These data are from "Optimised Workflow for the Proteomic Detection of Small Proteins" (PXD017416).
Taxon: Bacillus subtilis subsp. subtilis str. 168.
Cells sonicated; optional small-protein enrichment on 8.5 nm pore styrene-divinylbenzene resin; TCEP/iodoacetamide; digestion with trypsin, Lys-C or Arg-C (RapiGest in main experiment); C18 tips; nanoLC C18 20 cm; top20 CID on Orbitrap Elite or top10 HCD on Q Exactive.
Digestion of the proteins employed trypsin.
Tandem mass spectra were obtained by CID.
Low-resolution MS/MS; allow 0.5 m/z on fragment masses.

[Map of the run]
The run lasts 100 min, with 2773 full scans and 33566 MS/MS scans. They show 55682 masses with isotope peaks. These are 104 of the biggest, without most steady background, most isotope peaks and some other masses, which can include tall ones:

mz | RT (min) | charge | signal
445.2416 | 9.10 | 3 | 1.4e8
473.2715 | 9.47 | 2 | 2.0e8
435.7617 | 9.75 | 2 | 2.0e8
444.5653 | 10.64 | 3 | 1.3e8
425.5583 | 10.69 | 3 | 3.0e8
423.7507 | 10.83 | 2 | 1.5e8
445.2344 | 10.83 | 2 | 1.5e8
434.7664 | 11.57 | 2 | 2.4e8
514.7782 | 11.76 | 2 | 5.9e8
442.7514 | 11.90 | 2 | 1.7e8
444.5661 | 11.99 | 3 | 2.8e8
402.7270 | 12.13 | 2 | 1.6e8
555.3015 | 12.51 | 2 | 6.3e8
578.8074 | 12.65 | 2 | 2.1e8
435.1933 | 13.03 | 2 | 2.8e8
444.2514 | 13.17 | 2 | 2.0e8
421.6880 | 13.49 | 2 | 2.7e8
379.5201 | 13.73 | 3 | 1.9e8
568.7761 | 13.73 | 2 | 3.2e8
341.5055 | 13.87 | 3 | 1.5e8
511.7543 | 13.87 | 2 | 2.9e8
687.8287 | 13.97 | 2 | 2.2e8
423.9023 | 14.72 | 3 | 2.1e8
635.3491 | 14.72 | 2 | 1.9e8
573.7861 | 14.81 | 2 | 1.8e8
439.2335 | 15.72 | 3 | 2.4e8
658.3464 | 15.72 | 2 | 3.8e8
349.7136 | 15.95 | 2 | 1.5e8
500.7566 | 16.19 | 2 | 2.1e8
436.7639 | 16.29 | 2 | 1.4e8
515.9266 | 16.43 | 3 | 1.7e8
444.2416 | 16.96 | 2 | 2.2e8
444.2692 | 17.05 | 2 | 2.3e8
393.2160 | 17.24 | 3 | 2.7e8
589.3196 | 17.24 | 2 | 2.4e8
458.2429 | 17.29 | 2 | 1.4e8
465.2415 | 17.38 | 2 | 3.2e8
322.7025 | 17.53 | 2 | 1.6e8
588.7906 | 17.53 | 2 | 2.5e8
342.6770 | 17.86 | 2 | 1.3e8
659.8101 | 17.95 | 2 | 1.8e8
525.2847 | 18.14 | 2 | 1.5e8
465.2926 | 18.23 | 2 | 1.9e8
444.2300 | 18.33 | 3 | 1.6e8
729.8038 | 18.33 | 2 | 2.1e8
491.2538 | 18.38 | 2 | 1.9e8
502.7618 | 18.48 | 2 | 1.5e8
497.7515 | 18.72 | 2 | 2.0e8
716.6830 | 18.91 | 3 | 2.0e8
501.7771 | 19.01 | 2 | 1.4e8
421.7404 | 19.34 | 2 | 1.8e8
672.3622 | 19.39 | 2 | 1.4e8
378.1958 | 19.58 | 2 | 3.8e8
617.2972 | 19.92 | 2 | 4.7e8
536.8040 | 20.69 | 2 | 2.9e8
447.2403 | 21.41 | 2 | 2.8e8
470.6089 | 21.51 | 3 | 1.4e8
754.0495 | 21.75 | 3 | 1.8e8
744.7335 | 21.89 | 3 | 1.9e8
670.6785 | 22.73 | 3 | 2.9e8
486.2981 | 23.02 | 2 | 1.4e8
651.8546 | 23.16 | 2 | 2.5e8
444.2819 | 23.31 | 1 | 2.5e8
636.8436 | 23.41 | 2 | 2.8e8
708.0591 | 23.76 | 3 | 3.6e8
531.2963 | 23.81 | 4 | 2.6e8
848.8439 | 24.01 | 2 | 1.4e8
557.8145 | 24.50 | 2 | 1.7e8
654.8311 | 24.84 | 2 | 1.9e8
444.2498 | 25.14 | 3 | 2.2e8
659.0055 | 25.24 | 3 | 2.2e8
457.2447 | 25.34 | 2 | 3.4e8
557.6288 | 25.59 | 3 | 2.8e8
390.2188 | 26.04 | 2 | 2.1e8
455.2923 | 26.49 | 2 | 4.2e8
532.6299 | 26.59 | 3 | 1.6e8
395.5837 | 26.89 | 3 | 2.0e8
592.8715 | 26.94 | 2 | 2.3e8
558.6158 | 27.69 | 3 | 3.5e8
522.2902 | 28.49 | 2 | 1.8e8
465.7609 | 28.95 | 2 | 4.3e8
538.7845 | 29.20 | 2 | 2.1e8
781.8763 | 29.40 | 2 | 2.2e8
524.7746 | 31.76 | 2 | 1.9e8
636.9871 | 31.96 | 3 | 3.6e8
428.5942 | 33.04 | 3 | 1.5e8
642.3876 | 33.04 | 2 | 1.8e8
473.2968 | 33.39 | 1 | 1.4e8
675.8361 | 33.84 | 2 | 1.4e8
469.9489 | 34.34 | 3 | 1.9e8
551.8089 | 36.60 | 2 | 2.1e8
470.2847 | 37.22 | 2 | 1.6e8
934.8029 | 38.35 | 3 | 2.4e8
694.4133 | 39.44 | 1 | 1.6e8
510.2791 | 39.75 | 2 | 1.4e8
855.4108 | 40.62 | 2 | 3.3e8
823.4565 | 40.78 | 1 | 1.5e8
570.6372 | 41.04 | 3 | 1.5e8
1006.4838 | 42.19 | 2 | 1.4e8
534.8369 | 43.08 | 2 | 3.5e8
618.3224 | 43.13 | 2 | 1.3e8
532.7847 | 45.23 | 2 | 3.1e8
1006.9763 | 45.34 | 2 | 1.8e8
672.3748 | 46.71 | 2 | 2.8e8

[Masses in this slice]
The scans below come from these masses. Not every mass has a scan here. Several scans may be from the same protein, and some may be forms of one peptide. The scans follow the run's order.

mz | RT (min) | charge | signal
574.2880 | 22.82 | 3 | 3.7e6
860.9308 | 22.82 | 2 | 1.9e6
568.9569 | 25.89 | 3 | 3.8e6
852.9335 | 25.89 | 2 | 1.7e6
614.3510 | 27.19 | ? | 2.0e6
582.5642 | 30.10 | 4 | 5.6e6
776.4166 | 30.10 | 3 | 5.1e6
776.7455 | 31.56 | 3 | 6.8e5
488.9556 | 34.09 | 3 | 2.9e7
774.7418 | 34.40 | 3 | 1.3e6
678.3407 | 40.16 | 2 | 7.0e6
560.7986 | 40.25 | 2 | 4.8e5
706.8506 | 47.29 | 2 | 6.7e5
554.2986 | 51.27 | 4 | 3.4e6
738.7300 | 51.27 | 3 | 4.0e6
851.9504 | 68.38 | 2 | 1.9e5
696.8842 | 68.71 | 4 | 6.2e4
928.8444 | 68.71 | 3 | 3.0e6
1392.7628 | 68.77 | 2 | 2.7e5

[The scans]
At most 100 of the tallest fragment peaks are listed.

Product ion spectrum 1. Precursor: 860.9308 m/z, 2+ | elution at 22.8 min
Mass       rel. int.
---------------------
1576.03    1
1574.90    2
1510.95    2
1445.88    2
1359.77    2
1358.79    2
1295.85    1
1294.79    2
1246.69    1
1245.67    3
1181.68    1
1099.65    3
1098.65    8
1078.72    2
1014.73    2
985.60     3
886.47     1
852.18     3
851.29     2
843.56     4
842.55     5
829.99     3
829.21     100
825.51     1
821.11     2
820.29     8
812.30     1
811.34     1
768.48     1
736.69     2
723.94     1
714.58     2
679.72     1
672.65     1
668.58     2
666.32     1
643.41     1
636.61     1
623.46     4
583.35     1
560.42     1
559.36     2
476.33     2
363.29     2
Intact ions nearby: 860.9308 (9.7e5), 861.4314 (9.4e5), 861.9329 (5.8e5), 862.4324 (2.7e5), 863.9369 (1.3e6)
Matched peaks:
363.29,y3
623.46,y5
736.69,y6
668.58,y11^2
643.41,b6
985.60,b9
1098.65,b10
1245.67,b11
1358.79,b12
1445.88,b13
1574.90,b14
852.18,precursor-H2O^2
1099.65,b10 M+1
1246.69,b11 M+1
1359.77,b12 M+1
1576.03,b14 M+1
Candidate sequences:
1) ANAEQESRVLM[Oxidation]LSEK | high, 99%
From: Iron-sulfur cluster assembly protein SufD (sufD, O32165)

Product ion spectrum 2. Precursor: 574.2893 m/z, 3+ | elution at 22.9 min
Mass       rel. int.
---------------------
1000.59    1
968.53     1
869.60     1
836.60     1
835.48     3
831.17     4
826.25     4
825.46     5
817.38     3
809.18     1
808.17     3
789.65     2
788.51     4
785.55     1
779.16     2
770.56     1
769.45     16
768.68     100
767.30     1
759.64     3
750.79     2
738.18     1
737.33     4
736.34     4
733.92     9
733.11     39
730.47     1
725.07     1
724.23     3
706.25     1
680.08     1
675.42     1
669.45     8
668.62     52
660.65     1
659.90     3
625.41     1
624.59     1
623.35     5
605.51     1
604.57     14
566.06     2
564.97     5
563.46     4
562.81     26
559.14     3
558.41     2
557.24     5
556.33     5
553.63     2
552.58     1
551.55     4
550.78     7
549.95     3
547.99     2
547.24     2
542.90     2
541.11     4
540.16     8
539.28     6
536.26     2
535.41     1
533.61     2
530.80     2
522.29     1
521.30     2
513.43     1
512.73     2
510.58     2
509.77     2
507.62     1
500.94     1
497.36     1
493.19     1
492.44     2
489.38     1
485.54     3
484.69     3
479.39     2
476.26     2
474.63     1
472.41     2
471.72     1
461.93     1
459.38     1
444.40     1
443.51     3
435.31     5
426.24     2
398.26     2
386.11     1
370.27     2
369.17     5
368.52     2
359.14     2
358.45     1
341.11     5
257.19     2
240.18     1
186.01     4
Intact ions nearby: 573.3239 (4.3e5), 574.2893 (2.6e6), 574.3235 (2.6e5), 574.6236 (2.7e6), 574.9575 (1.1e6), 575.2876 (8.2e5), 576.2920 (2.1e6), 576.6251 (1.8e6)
Matched peaks:
736.34,y6
835.48,y7
604.57,y10^2
668.62,y11^2
733.11,y12^2
768.68,y13^2
825.46,y14^2
186.01,b2
549.95,b10^2
836.60,y7 M+1
Candidate sequences:
1) ANAEQESRVLM[Oxidation]LSEK | high, 99%
From: Iron-sulfur cluster assembly protein SufD (sufD, O32165)

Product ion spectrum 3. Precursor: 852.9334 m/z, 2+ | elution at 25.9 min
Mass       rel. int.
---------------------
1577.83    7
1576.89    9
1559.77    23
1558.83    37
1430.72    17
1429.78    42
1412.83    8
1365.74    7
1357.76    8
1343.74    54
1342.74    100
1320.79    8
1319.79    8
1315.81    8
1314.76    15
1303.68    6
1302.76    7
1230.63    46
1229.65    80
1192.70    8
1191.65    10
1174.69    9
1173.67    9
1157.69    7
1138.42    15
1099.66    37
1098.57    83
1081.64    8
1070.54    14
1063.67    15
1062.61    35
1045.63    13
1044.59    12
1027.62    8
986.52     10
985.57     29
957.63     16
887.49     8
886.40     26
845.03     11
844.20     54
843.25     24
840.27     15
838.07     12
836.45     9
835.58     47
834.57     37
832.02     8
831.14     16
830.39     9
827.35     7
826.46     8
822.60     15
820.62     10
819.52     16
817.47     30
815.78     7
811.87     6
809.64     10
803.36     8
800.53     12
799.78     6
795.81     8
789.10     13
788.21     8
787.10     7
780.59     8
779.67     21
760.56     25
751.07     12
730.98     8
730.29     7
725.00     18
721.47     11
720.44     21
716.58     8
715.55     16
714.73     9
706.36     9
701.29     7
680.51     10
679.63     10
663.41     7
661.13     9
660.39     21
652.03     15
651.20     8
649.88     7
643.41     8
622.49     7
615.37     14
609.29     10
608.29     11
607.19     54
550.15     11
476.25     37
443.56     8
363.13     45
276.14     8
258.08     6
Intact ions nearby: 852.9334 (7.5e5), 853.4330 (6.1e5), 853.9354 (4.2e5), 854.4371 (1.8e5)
Against scan 2, this peptide measures about 15.99 Da lighter. Moved by the same mass, divided by the ion's charge: that scan's y6 to 720.44, y7 to 819.52, y11^2 to 660.39, y12^2 to 725.00, y13^2 to 760.56.
Matched peaks:
276.14,y2
363.13,y3
476.25,y4
607.19,y5
720.44,y6
819.52,y7
1062.61,y9
1191.65,y10
1319.79,y11
660.39,y11^2
725.00,y12^2
760.56,y13^2
817.47,y14^2
643.41,b6
730.29,b7
886.40,b8
985.57,b9
1098.57,b10
1229.65,b11
1342.74,b12
1429.78,b13
715.55,b13^2
1558.83,b14
258.08,y2-H2O
1044.59,y9-H2O
1045.63,y9-NH3
1173.67,y10-H2O
1302.76,y11-NH3
1081.64,b10-NH3
1070.54,a10
615.37,a6 or b11^2
844.20,precursor-H2O^2
608.29,y5 M+1
721.47,y6 M+1
820.62,y7 M+1
887.49,b8 M+1
986.52,b9 M+1
1063.67,y9 M+1
1099.66,b10 M+1
1192.70,y10 M+1
1230.63,b11 M+1
1303.68,y11-NH3 M+1
1320.79,y11 M+1
1343.74,b12 M+1
1559.77,b14 M+1
Candidate sequences:
1) ANAEQESRVLMLSEK | high, 99%
From: Iron-sulfur cluster assembly protein SufD (sufD, O32165)

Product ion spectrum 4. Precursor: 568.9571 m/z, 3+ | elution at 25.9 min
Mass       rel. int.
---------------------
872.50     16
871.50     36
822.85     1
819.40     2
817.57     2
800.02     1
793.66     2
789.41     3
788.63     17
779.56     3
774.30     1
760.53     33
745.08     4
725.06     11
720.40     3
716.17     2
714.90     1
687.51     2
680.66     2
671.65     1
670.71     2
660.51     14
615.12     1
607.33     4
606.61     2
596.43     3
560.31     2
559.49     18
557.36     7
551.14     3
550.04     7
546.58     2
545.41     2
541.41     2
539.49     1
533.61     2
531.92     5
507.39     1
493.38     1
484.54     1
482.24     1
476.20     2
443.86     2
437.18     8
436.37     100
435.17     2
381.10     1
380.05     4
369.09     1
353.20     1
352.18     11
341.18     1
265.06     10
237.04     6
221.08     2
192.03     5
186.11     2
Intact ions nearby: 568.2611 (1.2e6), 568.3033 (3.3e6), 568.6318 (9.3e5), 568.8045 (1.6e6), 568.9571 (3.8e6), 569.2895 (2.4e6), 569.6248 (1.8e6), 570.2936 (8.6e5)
Same neutral mass as scan 3, in a different charge state and at about the same time. The peaks in common include scan 3's y5, y6, y11^2, y12^2 and y13^2.
Matched peaks:
607.33,y5
720.40,y6
531.92,y9^2
596.43,y10^2
660.51,y11^2
725.06,y12^2
760.53,y13^2
545.41,y14^3
550.04,b10^2
Candidate sequences:
1) ANAEQESRVLMLSEK | high, 99%
From: Iron-sulfur cluster assembly protein SufD (sufD, O32165)

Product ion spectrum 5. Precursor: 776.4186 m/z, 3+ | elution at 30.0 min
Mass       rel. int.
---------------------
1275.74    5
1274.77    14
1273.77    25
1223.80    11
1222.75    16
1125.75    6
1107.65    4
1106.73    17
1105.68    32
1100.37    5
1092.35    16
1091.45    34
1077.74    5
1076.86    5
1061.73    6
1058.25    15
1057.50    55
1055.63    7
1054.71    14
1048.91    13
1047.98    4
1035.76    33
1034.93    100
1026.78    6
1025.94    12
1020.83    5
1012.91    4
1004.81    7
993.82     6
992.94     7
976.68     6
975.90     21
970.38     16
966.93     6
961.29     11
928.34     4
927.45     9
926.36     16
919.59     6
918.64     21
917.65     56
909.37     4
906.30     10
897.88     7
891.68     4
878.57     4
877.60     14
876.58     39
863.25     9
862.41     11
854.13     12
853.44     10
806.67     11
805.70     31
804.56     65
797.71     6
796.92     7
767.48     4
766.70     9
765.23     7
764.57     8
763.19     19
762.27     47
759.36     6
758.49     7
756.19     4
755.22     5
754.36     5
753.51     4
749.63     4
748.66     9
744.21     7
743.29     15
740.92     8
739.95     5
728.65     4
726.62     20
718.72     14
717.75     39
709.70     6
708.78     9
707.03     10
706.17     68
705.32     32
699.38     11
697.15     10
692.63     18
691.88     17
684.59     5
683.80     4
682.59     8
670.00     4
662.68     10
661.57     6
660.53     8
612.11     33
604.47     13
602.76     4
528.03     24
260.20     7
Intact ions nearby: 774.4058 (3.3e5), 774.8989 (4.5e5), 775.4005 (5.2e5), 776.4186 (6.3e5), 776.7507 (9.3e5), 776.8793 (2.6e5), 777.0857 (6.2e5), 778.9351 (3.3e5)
Matched peaks:
260.20,y2
604.47,y5
804.56,y7
917.65,y8
1054.71,y9
528.03,y9^2
1125.75,y10
1222.75,y11
612.11,y11^2
662.68,y12^2
726.62,y13^2
926.36,y16^2
975.90,y17^2
1057.50,y18^2
705.32,y18^3
876.58,b7
1105.68,b9
1273.77,b11
706.17,b12^2
762.27,b13^2
906.30,b16^2
970.38,b17^2
1034.93,b18^2
1091.45,b19^2
697.15,b12-H2O^2
961.29,b17-H2O^2
862.41,b15^2 or y15^2
805.70,y7 M+1
877.60,b7 M+1
918.64,y8 M+1
1055.63,y9 M+1
1106.73,b9 M+1
1223.80,y11 M+1
1274.77,b11 M+1
Candidate sequences:
1) TLYVQRDQTPAHLSLSQELK | high, 99%
From: Iron-sulfur cluster assembly protein SufD (sufD, O32165)

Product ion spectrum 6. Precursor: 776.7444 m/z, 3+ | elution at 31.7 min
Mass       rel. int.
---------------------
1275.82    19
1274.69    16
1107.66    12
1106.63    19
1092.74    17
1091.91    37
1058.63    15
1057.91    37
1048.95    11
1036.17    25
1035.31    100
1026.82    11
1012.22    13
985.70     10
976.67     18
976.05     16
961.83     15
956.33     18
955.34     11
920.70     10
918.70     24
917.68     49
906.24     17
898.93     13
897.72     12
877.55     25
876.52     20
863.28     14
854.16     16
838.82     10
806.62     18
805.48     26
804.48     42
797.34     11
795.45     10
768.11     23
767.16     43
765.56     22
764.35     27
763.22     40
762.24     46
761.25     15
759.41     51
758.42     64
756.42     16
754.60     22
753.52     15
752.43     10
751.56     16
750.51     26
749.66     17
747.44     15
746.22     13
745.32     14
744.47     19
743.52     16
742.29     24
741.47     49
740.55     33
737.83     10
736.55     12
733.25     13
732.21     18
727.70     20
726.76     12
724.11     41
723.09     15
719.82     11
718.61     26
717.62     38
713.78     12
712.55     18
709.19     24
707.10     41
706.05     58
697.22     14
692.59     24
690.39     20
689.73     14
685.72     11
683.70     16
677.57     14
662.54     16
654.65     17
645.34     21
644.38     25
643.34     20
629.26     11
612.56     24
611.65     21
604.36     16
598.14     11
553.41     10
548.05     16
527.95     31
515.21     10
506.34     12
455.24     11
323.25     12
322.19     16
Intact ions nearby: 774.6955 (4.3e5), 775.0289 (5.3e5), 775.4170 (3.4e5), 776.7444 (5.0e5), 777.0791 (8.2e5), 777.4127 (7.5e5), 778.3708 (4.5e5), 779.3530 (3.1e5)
Compared with scan 5, the neutral mass is about 0.98 Da heavier. Recurring here: scan 5's b19^2, y5, y7, y8, y9^2, y12^2, y17^2 and y18^2.
Matched peaks:
604.36,y5
717.62,y6
804.48,y7
917.68,y8
527.95,y9^2
662.54,y12^2
976.05,y17^2
1057.91,y18^2
876.52,b7
1106.63,b9
1274.69,b11
863.28,b15^2
1035.31,b18^2
1091.91,b19^2
805.48,y7 M+1
918.70,y8 M+1
1107.66,b9 M+1
Candidate sequences:
1) TLYVQRDQ[Deamidated]TPAHLSLSQELK | medium, 70%
2) TLYVQ[Deamidated]RDQTPAHLSLSQELK | very low, 25%
The fragments leave the site open.
From: Iron-sulfur cluster assembly protein SufD (sufD, O32165)

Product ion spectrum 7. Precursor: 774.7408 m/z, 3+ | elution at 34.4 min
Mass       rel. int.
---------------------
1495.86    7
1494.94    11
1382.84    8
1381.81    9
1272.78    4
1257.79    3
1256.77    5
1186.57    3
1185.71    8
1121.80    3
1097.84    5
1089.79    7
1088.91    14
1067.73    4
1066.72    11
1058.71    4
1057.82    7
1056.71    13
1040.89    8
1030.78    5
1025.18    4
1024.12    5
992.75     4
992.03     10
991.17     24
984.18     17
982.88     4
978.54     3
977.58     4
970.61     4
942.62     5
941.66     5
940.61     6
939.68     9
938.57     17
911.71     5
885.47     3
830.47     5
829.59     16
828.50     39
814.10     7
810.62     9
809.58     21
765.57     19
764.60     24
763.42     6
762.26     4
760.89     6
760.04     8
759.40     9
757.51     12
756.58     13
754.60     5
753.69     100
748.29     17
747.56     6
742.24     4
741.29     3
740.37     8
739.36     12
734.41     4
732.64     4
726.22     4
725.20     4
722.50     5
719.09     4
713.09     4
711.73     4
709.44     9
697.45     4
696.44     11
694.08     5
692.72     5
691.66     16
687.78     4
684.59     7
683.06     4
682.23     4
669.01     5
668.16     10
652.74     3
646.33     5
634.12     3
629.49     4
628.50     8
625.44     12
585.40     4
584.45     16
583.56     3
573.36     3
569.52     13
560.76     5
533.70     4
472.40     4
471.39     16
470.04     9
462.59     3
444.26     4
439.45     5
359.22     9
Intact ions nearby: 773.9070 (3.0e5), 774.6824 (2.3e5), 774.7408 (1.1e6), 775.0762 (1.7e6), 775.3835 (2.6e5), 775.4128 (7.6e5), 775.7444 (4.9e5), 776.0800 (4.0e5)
Matched peaks:
359.22,y3
584.45,y5
828.50,y7
471.39,y8^2
1056.71,y9
1185.71,y10
1256.77,y11
814.10,y14^2
625.44,b5
696.44,b6
809.58,b7
938.57,b8
470.04,b8^2
1066.72,b9
569.52,b10^2
1381.81,b12
691.66,b12^2
1494.94,b13
1088.91,b19^2
748.29,b13^2 or y13-H2O^2
585.40,y5 M+1
697.45,b6 M+1
810.62,b7 M+1
829.59,y7 M+1
939.68,b8 M+1
1057.82,y9 M+1
1067.73,b9 M+1
1186.57,y10 M+1
1257.79,y11 M+1
1382.84,b12 M+1
1495.86,b13 M+1
Candidate sequences:
1) NLRLQALEQAEDLPM[Oxidation]PKPDK | high, 99%
From: Iron-sulfur cluster assembly protein SufD (sufD, O32165)

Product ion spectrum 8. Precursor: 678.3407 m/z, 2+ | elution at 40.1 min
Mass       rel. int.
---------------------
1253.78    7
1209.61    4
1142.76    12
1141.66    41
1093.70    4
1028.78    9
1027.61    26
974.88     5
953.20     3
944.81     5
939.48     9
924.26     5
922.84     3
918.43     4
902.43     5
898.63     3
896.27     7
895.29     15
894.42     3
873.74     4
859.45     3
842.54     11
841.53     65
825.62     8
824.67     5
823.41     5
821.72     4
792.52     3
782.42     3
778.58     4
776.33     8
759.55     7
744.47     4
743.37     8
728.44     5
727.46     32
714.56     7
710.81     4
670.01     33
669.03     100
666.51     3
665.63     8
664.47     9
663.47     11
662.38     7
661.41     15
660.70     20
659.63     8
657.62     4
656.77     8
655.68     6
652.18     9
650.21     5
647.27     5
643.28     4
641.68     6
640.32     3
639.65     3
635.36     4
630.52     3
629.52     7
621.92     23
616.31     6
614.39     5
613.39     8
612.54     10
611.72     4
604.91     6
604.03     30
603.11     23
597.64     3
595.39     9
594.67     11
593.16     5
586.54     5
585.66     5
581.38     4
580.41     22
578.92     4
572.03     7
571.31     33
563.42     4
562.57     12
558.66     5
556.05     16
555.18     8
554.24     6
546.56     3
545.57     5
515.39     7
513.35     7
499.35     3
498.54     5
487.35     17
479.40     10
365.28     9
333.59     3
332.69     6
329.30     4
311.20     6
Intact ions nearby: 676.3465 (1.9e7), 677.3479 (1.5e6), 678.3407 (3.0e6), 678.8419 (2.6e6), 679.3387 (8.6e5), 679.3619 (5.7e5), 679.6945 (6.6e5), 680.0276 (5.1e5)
Matched peaks:
365.28,y3
479.40,y4
580.41,y5
727.46,y6
841.53,y7
1027.61,y8
1141.66,y9
571.31,y9^2
621.92,y10^2
329.30,b3
515.39,b4
629.52,b5
1209.61,b10
311.20,b3-H2O
859.45,b7-H2O
487.35,a4
669.03,precursor-H2O^2
581.38,y5 M+1
630.52,b5 M+1
728.44,y6 M+1
842.54,y7 M+1
1028.78,y8 M+1
1142.76,y9 M+1
Candidate sequences:
1) ITNWNFTNFAK | high, 99%
From: Iron-sulfur cluster assembly protein SufD (sufD, O32165)

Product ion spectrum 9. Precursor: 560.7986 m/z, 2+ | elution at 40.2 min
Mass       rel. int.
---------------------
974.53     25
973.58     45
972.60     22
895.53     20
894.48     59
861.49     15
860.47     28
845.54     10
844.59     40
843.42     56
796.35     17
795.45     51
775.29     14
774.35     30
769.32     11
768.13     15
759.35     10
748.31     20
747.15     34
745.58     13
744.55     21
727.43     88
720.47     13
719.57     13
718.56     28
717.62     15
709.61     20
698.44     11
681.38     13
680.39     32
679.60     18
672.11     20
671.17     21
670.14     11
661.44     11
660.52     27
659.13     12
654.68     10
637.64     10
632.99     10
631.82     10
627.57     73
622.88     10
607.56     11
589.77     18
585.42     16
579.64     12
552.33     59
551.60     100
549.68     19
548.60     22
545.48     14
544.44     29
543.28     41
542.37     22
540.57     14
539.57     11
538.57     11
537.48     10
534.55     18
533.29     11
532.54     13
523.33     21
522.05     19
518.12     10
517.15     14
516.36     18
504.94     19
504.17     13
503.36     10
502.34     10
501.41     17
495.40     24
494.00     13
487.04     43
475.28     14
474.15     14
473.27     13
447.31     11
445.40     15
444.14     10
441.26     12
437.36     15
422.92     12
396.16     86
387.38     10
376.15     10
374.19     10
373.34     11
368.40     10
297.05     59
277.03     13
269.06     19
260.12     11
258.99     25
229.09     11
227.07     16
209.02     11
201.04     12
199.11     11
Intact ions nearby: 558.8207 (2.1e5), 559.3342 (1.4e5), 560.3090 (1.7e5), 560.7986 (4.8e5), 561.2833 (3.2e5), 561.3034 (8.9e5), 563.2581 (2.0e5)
Matched peaks:
552.33,y4
680.39,y5
795.45,y6
894.48,y7
227.07,b2
441.26,b4
698.44,b6
843.42,b7-H2O
199.11,a2
551.60,precursor-H2O^2
796.35,y6 M+1
895.53,y7 M+1
Candidate sequences:
1) [Delta:H(2)C(2)]-LSVDQEYLK | low, 60%
From: Iron-sulfur cluster assembly protein SufD (sufD, O32165), if the peptide is right

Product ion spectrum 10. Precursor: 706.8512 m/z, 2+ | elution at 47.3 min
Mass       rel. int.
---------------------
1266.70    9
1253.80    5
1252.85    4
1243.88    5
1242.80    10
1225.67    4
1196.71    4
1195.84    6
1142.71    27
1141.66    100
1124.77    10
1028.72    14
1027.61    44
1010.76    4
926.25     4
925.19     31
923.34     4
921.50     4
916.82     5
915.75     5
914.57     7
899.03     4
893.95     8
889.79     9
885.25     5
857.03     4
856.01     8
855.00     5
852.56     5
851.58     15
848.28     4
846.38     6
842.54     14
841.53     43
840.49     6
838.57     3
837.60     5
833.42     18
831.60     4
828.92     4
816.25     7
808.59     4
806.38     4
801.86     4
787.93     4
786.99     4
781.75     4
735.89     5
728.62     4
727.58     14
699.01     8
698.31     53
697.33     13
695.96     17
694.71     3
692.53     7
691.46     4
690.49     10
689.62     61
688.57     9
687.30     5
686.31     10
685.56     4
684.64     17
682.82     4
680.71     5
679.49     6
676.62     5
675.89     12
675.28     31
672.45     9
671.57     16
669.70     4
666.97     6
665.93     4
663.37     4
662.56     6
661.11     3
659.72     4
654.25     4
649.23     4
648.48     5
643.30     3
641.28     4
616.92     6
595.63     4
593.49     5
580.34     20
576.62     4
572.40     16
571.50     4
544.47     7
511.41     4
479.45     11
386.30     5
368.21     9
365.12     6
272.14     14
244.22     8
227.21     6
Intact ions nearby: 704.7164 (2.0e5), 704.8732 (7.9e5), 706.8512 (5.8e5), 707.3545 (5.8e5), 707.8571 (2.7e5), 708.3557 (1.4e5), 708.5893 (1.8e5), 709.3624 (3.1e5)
Against scan 8, the neutral mass is about 57.02 Da heavier. Recurring here: scan 8's y4, y5, y6, y7, y8 and y9. Moved by the same mass: scan 8's b3 to 386.30, b4 to 572.40, b5 to 686.31, b10 to 1266.70.
Matched peaks:
479.45,y4
580.34,y5
727.58,y6
841.53,y7
1027.61,y8
1141.66,y9
1242.80,y10
272.14,b2
386.30,b3
572.40,b4
686.31,b5
833.42,b6
1266.70,b10
1225.67,y10-NH3
368.21,b3-H2O
244.22,a2
544.47,a4
698.31,precursor-H2O^2
687.30,b5 M+1
728.62,y6 M+1
842.54,y7 M+1
1028.72,y8 M+1
1142.71,y9 M+1
1243.88,y10 M+1
Candidate sequences:
1) [Carbamidomethyl]-ITNWNFTNFAK | fairly high, 85%
From: Iron-sulfur cluster assembly protein SufD (sufD, O32165)

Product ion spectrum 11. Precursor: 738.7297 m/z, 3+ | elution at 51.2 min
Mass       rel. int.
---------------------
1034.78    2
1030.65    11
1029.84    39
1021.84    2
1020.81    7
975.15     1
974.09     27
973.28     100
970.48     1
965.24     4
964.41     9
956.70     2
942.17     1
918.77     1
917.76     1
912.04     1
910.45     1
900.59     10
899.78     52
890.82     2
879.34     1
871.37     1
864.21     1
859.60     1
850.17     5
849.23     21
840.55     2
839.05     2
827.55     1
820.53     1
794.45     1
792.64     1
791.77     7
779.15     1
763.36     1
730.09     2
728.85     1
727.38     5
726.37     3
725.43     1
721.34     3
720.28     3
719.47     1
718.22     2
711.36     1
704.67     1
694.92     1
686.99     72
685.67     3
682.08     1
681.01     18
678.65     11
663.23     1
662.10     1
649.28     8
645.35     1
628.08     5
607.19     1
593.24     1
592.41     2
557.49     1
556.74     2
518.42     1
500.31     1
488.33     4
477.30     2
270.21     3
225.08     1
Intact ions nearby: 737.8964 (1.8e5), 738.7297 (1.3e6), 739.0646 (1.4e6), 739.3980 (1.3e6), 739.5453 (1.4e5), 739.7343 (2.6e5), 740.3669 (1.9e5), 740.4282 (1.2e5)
Matched peaks:
488.33,y4
956.70,y8
592.41,y10^2
628.08,y11^2
678.65,y12^2
791.77,y14^2
849.23,y15^2
899.78,y16^2
973.28,y17^2
649.28,y17^3
1029.84,y18^2
686.99,y18^3
270.21,b3
1034.78,b19^2
964.41,y17-H2O^2 or y17-NH3^2
Candidate sequences:
1) GVIFTDILTAAREHSDLVEK | high, 99%
From: Iron-sulfur cluster assembly protein SufD (sufD, O32165)

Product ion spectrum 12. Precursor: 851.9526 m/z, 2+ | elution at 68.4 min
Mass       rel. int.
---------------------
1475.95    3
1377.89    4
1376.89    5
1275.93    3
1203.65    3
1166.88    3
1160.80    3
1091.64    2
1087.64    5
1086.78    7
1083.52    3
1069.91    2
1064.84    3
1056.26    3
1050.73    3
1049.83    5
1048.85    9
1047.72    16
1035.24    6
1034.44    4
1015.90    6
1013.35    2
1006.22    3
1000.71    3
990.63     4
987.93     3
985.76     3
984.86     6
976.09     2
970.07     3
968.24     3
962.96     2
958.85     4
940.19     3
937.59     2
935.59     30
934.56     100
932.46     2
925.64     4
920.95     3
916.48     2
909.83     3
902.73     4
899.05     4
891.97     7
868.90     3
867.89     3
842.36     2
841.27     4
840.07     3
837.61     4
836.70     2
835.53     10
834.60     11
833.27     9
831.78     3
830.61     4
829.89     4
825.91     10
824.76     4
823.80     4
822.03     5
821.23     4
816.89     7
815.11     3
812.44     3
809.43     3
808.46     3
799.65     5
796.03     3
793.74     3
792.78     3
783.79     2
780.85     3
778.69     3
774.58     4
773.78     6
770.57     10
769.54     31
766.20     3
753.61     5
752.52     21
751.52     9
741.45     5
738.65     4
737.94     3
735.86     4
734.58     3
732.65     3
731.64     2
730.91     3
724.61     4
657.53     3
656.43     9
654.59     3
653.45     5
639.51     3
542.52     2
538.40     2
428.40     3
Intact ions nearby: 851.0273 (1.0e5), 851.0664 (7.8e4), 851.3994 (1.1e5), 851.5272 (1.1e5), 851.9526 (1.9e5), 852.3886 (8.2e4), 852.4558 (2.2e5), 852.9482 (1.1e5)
Matched peaks:
538.40,y4
653.45,y5
934.56,y8
1047.72,y9
1160.80,y10
1475.95,y13
428.40,b4
656.43,b6
769.54,b7
937.59,b9
1050.73,b10
639.51,b6-NH3
751.52,b7-H2O
752.52,b7-NH3
657.53,b6 M+1
753.61,b7-NH3 M+1
770.57,b7 M+1
935.59,y8 M+1
1048.85,y9 M+1
Candidate sequences:
1) NIVTDLLPALDSFER | high, 99%
From: Protein GrpE (grpE, P15874)

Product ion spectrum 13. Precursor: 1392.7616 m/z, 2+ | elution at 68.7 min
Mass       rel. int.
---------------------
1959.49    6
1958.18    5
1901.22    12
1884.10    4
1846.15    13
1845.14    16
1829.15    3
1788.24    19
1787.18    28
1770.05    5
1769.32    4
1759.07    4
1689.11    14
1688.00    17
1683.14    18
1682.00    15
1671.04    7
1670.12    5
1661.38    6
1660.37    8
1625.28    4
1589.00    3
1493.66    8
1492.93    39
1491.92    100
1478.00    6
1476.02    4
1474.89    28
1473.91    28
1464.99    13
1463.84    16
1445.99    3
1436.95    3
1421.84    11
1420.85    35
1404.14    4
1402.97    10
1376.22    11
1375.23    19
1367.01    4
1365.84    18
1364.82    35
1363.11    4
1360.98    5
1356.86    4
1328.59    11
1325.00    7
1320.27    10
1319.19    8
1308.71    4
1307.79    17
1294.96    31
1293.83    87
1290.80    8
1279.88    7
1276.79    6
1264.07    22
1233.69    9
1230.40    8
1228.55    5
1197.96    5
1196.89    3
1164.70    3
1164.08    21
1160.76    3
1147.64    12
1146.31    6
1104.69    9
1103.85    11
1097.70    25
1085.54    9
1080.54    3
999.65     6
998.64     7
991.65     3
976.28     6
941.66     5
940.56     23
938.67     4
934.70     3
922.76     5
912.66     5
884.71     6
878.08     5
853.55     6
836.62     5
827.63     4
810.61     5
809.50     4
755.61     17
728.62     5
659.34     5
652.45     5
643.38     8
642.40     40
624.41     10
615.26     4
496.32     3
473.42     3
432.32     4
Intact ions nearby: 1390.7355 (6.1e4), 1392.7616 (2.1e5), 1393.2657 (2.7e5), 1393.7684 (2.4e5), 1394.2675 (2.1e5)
Matched peaks:
432.32,y4
642.40,y6
755.61,y7
884.71,y8
998.64,y9
1097.70,y10
1196.89,y11
1293.83,y12
1364.82,y13
1478.00,y14
1682.00,y16
1845.14,y17
1958.18,y18
1164.08,y21^2
1264.07,y23^2
1328.59,y24^2
615.26,b5
827.63,b7
940.56,b8
1103.85,b9
1160.76,b10
1307.79,b11
1420.85,b12
1491.92,b13
1589.00,b14
1688.00,b15
1787.18,b16
1901.22,b17
624.41,y6-H2O
1276.79,y12-NH3
809.50,b7-H2O
810.61,b7-NH3
1290.80,b11-NH3
1402.97,b12-H2O
1473.91,b13-H2O
1474.89,b13-NH3
1670.12,b15-H2O
1671.04,b15-NH3
1770.05,b16-NH3
1884.10,b17-NH3
912.66,a8
1279.88,a11
1463.84,a13
1759.07,a16
1085.54,b9-H2O or y20^2
643.38,y6 M+1
941.66,b8 M+1
1104.69,b9 M+1
1294.96,y12 M+1
1308.71,b11 M+1
1365.84,y13 M+1
1404.14,b12-H2O M+1
1421.84,b12 M+1
1476.02,b13-NH3 M+1
1492.93,b13 M+1
1683.14,y16 M+1
1689.11,b15 M+1
1788.24,b16 M+1
1846.15,y17 M+1
Candidate sequences:
1) EEAERLVIYGFLAPVVNELPIEGVK | high, 99%
From: Iron-sulfur cluster assembly protein SufD (sufD, O32165)

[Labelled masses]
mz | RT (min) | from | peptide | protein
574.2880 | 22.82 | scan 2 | ANAEQESRVLM[Oxidation]LSEK | sufD
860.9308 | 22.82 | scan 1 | ANAEQESRVLM[Oxidation]LSEK | sufD
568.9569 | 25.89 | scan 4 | ANAEQESRVLMLSEK | sufD
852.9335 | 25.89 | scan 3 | ANAEQESRVLMLSEK | sufD
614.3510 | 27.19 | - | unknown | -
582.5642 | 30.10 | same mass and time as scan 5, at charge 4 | TLYVQRDQTPAHLSLSQELK | sufD
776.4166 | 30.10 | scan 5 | TLYVQRDQTPAHLSLSQELK | sufD
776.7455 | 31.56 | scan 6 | TLYVQRDQ[Deamidated]TPAHLSLSQELK (site uncertain) | sufD
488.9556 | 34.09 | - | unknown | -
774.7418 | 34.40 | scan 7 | NLRLQALEQAEDLPM[Oxidation]PKPDK | sufD
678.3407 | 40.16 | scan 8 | ITNWNFTNFAK | sufD
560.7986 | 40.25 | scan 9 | [Delta:H(2)C(2)]-LSVDQEYLK (uncertain) | sufD, if the peptide is right
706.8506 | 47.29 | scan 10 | [Carbamidomethyl]-ITNWNFTNFAK | sufD
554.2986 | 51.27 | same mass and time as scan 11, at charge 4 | GVIFTDILTAAREHSDLVEK | sufD
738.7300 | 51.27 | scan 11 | GVIFTDILTAAREHSDLVEK | sufD
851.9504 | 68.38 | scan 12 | NIVTDLLPALDSFER | grpE
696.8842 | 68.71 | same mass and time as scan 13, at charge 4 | EEAERLVIYGFLAPVVNELPIEGVK | sufD
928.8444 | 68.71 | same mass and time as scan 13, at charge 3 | EEAERLVIYGFLAPVVNELPIEGVK | sufD
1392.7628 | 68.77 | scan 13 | EEAERLVIYGFLAPVVNELPIEGVK | sufD

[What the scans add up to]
- Scans 1, 2, 3, 4, 5, 6, 7, 8, 10, 11 and 13: 6 peptides of Iron-sulfur cluster assembly protein SufD (sufD, O32165). These scans cover residues 29-48, 51-61, 91-110, 113-132, 344-358 and 401-425 of its 437 residues. Scan 9 may belong here too.